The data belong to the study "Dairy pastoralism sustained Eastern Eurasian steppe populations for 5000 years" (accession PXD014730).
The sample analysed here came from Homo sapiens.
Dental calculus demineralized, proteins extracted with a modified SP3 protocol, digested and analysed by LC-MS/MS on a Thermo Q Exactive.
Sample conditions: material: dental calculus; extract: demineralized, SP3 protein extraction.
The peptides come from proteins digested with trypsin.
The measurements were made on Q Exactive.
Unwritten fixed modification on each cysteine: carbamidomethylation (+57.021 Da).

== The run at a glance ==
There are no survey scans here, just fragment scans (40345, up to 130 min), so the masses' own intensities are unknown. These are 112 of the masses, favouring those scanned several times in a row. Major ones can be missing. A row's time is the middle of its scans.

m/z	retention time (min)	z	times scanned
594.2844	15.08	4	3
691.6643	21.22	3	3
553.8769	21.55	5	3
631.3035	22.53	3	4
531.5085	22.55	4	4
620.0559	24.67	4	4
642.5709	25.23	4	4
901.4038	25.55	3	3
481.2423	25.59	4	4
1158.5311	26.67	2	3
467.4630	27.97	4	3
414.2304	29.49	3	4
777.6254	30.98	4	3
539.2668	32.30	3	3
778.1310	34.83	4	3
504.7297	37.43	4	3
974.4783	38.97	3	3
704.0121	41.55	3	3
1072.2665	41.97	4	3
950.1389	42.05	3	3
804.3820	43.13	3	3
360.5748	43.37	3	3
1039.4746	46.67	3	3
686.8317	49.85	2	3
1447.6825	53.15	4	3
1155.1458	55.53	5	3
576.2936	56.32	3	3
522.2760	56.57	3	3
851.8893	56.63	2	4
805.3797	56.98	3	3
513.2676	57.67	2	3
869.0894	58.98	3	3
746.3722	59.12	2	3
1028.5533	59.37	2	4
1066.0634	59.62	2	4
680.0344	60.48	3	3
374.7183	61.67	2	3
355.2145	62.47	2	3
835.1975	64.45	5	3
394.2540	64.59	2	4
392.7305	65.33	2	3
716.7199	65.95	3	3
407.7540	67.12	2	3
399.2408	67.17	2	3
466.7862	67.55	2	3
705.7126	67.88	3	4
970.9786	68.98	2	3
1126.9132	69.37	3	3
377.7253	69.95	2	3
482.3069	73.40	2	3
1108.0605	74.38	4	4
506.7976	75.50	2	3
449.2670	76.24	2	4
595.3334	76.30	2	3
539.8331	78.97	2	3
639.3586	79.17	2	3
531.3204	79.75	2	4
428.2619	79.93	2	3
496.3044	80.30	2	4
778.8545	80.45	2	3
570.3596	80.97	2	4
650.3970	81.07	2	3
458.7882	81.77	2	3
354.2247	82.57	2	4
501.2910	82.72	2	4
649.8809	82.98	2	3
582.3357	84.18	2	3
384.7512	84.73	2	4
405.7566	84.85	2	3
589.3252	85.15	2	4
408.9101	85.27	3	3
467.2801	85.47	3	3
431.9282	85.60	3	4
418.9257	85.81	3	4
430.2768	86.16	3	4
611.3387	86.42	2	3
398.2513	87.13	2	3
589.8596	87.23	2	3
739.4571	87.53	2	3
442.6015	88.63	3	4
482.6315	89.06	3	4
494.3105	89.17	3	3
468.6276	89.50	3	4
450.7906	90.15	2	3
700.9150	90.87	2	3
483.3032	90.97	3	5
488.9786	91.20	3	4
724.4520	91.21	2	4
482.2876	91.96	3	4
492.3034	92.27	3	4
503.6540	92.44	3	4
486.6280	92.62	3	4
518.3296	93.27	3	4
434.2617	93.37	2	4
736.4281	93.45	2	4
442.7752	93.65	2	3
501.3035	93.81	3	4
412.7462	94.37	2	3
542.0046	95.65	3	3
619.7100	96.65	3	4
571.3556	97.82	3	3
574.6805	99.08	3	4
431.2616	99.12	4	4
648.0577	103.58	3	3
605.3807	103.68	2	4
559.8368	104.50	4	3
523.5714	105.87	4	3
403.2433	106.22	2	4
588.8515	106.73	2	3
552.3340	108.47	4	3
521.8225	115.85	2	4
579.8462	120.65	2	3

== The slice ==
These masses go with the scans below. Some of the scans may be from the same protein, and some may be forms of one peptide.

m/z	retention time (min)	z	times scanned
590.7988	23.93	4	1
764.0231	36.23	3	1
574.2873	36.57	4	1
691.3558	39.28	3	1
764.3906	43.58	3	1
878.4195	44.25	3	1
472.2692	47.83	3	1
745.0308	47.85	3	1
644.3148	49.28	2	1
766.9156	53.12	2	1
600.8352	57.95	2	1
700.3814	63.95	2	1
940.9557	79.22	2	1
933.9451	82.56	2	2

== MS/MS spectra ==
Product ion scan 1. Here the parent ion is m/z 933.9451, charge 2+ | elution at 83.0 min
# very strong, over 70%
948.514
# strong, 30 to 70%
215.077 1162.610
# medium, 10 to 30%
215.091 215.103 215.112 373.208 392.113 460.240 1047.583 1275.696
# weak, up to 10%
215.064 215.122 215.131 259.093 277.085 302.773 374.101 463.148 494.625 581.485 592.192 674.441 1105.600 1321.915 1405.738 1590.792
Interpretation: M[+15.9949]EN[+0.9840]AELDVPIQ[+0.9840]SVFTR, high
Peak labels:
948.514 → y8
1162.610 → y10
1047.583 → y9
392.113 → b3
1275.696 → y11
215.103 → internal-DV
592.192 → b5
1590.792 → y14
277.085 → b2
463.148 → b4
374.101 → b3-H2O

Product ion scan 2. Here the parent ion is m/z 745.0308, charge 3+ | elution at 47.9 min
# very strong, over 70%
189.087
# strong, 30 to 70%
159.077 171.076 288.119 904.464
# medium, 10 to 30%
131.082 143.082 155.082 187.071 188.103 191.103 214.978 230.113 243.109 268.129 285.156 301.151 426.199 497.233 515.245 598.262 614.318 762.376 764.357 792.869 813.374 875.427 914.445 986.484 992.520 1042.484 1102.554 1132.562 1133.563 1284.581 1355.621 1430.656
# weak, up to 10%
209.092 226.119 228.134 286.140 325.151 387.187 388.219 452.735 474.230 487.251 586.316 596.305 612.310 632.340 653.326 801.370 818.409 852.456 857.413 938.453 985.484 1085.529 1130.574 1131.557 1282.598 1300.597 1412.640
Interpretation: GEPGITGLP[+15.9949]GEKGMAGGHGPDGPK isolated at M+1, very low; or GEPGITGLPGEKGM[+15.9949]AGGHGPDGPK isolated at M+1, very low; or GEP[+15.9949]GITGLPGEKGMAGGHGPDGPK isolated at M+1, very low
The peaks do not settle the modification site.
Peak labels (best match):
159.077 → a2
764.357 → y8
187.071 → b2
596.305 → b13-H2O^2+
612.310 → b7

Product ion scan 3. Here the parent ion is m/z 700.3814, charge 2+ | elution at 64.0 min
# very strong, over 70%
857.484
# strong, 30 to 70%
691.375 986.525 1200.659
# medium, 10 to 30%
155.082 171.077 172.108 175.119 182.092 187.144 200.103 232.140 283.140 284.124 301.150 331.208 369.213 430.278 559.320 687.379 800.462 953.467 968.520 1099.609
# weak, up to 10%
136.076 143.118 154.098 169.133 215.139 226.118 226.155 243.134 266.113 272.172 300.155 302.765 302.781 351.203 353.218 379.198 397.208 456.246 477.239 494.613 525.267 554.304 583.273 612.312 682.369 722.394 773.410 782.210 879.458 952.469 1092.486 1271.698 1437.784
Interpretation: QATLEGLQEVVGR, very high
Peak labels:
857.484 → y8
986.525 → y9
1200.659 → y11
691.375 → precursor-H2O^2+
1099.609 → y10
687.379 → y6
200.103 → b2
283.140 → b3-H2O
182.092 → b2-H2O
172.108 → a2
175.119 → y1
232.140 → y2
331.208 → y3
430.278 → y4
800.462 → y7
301.150 → b3
968.520 → y9-H2O
559.320 → y5
284.124 → b3-NH3
187.144 → internal-TL-CO
215.139 → internal-TL
456.246 → internal-QEVV
525.267 → b5-H2O
952.469 → b9-H2O
397.208 → b4-NH3
243.134 → internal-LE
1271.698 → y12
583.273 → b6-NH3
300.155 → internal-LEG

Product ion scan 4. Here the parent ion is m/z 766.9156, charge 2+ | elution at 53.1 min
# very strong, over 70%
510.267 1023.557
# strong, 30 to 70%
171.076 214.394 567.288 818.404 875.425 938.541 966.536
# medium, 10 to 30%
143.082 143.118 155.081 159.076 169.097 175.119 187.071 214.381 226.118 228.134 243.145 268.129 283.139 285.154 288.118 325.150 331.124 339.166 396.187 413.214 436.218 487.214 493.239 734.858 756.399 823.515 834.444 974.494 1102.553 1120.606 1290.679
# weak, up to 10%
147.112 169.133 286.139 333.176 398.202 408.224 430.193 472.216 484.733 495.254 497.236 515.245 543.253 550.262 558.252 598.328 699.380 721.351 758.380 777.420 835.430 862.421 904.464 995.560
Interpretation: GAVGQPGIGFPGPPGPK, low
Peak labels:
1023.557 → y11
510.267 → b6
966.536 → y10
567.288 → b7
413.214 → b5
493.239 → b6-NH3
228.134 → b3
1120.606 → y12
283.139 → internal-GQP
396.187 → b5-NH3
285.154 → b4
147.112 → y1
550.262 → b7-NH3

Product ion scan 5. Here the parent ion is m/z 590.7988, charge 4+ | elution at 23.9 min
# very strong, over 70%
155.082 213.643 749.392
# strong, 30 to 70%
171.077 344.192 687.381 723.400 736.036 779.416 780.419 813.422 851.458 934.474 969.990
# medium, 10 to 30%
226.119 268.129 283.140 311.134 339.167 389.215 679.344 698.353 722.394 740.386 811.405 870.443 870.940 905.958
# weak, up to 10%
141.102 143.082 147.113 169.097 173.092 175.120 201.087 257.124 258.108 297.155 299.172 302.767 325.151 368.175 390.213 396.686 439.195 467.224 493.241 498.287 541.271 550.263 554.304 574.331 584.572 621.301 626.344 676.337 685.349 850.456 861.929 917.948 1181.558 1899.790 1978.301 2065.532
Interpretation: GPP[+15.9949]GPAGANGAP[+15.9949]GLRGGAGEP[+15.9949]GKNGAK, moderate
Peak labels:
749.392 → y16^2+
155.082 → b2
736.036 → y25^3+
687.381 → y7
934.474 → y21^2+
969.990 → y22^2+
344.192 → y7^2+
813.422 → y18^2+
171.077 → internal-P[+15.9949]G
870.940 → y19^2+ isotope
679.344 → y23^3+
870.443 → y19^2+
226.119 → internal-GPA
268.129 → b3
283.140 → internal-GPAG
905.958 → y20^2+
389.215 → y4
339.167 → internal-P[+15.9949]GPA
740.386 → y16-H2O^2+
698.353 → y24^3+
143.082 → internal-P[+15.9949]G-CO
141.102 → internal-PA-CO
554.304 → internal-P[+15.9949]GLRGG
541.271 → internal-P[+15.9949]GKNGA
299.172 → internal-P[+15.9949]GK
493.241 → b6
297.155 → a4
169.097 → internal-PA
325.151 → b4
258.108 → internal-AGE
574.331 → y6
550.263 → b7
621.301 → b8
861.929 → y19-NH3^2+
467.224 → internal-P[+15.9949]GPAGA
147.113 → y1

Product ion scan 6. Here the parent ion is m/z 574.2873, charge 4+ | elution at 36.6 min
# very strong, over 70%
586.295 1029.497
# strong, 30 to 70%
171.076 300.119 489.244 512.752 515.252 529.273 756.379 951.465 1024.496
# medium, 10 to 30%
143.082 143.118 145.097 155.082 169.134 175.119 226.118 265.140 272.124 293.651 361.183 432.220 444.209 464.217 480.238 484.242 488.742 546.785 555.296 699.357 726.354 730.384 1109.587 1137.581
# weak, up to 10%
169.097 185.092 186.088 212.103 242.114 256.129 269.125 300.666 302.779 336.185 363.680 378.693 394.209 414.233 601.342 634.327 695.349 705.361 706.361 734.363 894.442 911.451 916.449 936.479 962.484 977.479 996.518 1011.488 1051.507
Interpretation: not identified

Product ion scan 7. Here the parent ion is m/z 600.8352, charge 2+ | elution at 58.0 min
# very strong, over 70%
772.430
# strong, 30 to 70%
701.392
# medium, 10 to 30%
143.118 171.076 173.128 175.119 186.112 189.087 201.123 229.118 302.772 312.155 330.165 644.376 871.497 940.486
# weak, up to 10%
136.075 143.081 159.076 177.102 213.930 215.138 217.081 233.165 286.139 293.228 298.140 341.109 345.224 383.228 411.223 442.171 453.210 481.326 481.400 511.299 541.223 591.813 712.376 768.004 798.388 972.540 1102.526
Interpretation: LDTVAGGLQ[+0.9840]GLR, high
Peak labels:
772.430 → y8
701.392 → y7
312.155 → b3-H2O
229.118 → b2
201.123 → a2
175.119 → y1
871.497 → y9
189.087 → internal-DT-CO
330.165 → b3
644.376 → y6
972.540 → y10
345.224 → y3
217.081 → internal-DT
411.223 → b4-H2O

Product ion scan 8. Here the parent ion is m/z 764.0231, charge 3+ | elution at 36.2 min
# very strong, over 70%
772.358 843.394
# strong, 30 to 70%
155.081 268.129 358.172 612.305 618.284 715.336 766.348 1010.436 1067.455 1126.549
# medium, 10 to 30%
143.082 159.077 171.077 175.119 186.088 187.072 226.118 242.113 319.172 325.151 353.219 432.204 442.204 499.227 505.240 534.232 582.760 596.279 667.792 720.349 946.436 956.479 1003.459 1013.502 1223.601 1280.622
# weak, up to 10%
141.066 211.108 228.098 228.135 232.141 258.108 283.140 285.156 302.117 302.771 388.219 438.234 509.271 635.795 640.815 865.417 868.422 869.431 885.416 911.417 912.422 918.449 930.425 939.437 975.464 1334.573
Interpretation: WDPPENDGGVPISNYVVEM[+15.9949]R, very low
Peak labels:
1126.549 → y9
1067.455 → b10
612.305 → y10^2+
1223.601 → y10
175.119 → y1
946.436 → y17^2+
302.117 → b2

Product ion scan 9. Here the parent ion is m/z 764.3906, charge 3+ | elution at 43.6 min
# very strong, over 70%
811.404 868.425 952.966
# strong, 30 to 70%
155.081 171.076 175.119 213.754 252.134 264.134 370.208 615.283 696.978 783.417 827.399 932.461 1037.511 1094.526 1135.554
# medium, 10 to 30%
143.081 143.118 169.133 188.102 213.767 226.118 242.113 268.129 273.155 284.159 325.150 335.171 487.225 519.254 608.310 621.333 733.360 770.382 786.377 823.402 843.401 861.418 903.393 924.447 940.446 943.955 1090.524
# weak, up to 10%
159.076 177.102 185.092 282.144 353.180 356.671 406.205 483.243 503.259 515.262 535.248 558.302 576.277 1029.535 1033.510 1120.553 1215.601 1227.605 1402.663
Interpretation: GPPGPEGPPGISKEGPPGDPGLPGK, very low
Peak labels:
155.081 → b2
252.134 → b3
843.401 → b10
786.377 → b9
284.159 → y3-NH3
406.205 → b5
535.248 → b6
1120.553 → y12

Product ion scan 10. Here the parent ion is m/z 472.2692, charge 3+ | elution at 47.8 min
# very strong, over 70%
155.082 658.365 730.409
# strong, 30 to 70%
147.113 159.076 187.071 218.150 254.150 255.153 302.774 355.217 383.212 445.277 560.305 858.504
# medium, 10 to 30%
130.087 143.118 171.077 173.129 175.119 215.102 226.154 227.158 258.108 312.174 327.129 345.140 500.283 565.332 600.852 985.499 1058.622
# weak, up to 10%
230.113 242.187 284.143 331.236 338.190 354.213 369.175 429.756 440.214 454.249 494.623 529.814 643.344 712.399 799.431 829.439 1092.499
Interpretation: VDAASLKGLN[+0.9840]NLAK, high
Peak labels:
730.409 → y7
658.365 → y13^2+
858.504 → y8
147.113 → y1
560.305 → y5
445.277 → y4
187.071 → internal-DA
218.150 → y2
159.076 → internal-AS
130.087 → y1-NH3
600.852 → y12^2+
258.108 → internal-DAA
215.102 → b2
345.140 → internal-DAAS
565.332 → y11^2+
1058.622 → y10
429.756 → y8^2+
331.236 → y3
529.814 → y10^2+
242.187 → internal-LK
230.113 → internal-AAS

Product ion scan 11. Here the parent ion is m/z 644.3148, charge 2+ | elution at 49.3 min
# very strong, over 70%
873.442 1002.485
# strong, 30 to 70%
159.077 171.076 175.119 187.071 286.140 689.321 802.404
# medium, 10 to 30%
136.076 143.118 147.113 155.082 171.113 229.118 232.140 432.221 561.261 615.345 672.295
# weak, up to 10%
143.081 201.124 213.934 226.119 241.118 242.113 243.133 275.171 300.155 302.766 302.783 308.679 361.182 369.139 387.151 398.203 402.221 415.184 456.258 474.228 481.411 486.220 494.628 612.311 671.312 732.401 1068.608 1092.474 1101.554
Interpretation: DAVQ[+0.9840]ALQEAQ[+0.9840]GR, very high
Peak labels:
1002.485 → y9
873.442 → y8
802.404 → y7
187.071 → b2
689.321 → y6
159.077 → a2
286.140 → b3
175.119 → y1
432.221 → y4
561.261 → y5
229.118 → internal-VQ[+0.9840]
232.140 → y2
143.118 → internal-AV-CO
672.295 → y6-NH3
171.113 → internal-AV
361.182 → y3
201.124 → internal-VQ[+0.9840]-CO
300.155 → internal-AVQ[+0.9840]
1101.554 → y10
671.312 → y6-H2O
415.184 → b4
486.220 → b5
387.151 → internal-EAQ[+0.9840]G

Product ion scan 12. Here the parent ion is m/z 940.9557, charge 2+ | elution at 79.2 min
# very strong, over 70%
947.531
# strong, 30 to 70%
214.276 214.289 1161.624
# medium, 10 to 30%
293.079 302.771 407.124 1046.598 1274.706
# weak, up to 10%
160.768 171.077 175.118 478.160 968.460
Interpretation: M[+31.9898]ENAELDVPIQSVFTR, high
Peak labels:
947.531 → y8
1161.624 → y10
1046.598 → y9
407.124 → b3
293.079 → b2
1274.706 → y11
175.118 → y1
478.160 → b4

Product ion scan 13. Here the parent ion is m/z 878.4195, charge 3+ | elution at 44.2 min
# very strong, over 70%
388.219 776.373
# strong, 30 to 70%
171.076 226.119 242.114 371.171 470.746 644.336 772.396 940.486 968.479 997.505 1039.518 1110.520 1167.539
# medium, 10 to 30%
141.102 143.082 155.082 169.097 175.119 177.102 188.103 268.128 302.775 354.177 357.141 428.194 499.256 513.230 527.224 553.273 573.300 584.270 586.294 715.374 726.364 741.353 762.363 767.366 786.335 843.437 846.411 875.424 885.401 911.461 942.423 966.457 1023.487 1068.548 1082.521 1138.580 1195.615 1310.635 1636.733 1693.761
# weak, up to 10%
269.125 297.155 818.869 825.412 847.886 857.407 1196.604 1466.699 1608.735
Interpretation: unknown

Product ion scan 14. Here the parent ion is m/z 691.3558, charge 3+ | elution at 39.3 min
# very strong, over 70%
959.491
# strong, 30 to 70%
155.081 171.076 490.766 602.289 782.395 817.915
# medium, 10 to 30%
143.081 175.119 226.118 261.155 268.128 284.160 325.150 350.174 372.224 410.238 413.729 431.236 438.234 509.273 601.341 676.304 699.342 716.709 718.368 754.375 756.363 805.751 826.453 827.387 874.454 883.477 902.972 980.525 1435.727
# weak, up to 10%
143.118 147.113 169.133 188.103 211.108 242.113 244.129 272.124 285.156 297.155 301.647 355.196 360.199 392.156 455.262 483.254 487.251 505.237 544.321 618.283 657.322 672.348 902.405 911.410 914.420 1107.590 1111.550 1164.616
Interpretation: GPP[+15.9949]GLAGAP[+15.9949]GLRGGAGPP[+15.9949]GPEGGK, low
Peak labels:
959.491 → y22^2+
155.081 → b2
817.915 → y19^2+
782.395 → y18^2+
171.076 → internal-P[+15.9949]G
718.368 → y16^2+
1435.727 → y16
902.972 → y21^2+
268.128 → b3
325.150 → b4
754.375 → y8
226.118 → internal-AGP
261.155 → y3
438.234 → b5
410.238 → a5
143.081 → internal-P[+15.9949]G-CO
874.454 → y20^2+
284.160 → internal-P[+15.9949]GL
509.273 → b6
657.322 → y7
672.348 → y23^3+
483.254 → internal-P[+15.9949]GLAGA
487.251 → y5
242.113 → internal-GAP[+15.9949]
211.108 → internal-PP[+15.9949]
244.129 → y5^2+
297.155 → a4
355.196 → internal-P[+15.9949]GLA
147.113 → y1

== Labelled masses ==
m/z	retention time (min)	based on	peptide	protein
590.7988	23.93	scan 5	GPP[+15.9949]GPAGANGAP[+15.9949]GLRGGAGEP[+15.9949]GKNGAK (uncertain)	COL3A1, if the peptide is right
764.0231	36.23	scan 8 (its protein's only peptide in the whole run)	WDPPENDGGVPISNYVVEM[+15.9949]R (only a guess)	TTN, if the peptide is right (rests on one peptide)
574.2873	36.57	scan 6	no label	-
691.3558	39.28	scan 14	GPP[+15.9949]GLAGAP[+15.9949]GLRGGAGPP[+15.9949]GPEGGK (only a guess)	COL3A1, if the peptide is right
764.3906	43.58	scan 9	GPPGPEGPPGISKEGPPGDPGLPGK (only a guess)	COL21A1, if the peptide is right
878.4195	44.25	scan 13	no label	-
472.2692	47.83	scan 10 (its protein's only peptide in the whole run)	VDAASLKGLN[+0.9840]NLAK	DCN (rests on one peptide)
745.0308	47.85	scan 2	GEPGITGLP[+15.9949]GEKGMAGGHGPDGPK isolated at M+1 (only a guess)	COL5A2, if the peptide is right
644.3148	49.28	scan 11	DAVQ[+0.9840]ALQEAQ[+0.9840]GR	CLEC11A
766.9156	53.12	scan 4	GAVGQPGIGFPGPPGPK (uncertain)	COL4A1, if the peptide is right
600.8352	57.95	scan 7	LDTVAGGLQ[+0.9840]GLR	EMILIN1
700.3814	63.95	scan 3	QATLEGLQEVVGR	EMILIN1
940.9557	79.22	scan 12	M[+31.9898]ENAELDVPIQSVFTR	THBS1
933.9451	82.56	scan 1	M[+15.9949]EN[+0.9840]AELDVPIQ[+0.9840]SVFTR	THBS1

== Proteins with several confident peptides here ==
- Scans 3 and 7: 2 peptides of EMILIN-1 (EMILIN1, Q9Y6C2). These scans cover residues 529-541 and 737-748 of its 1016 residues.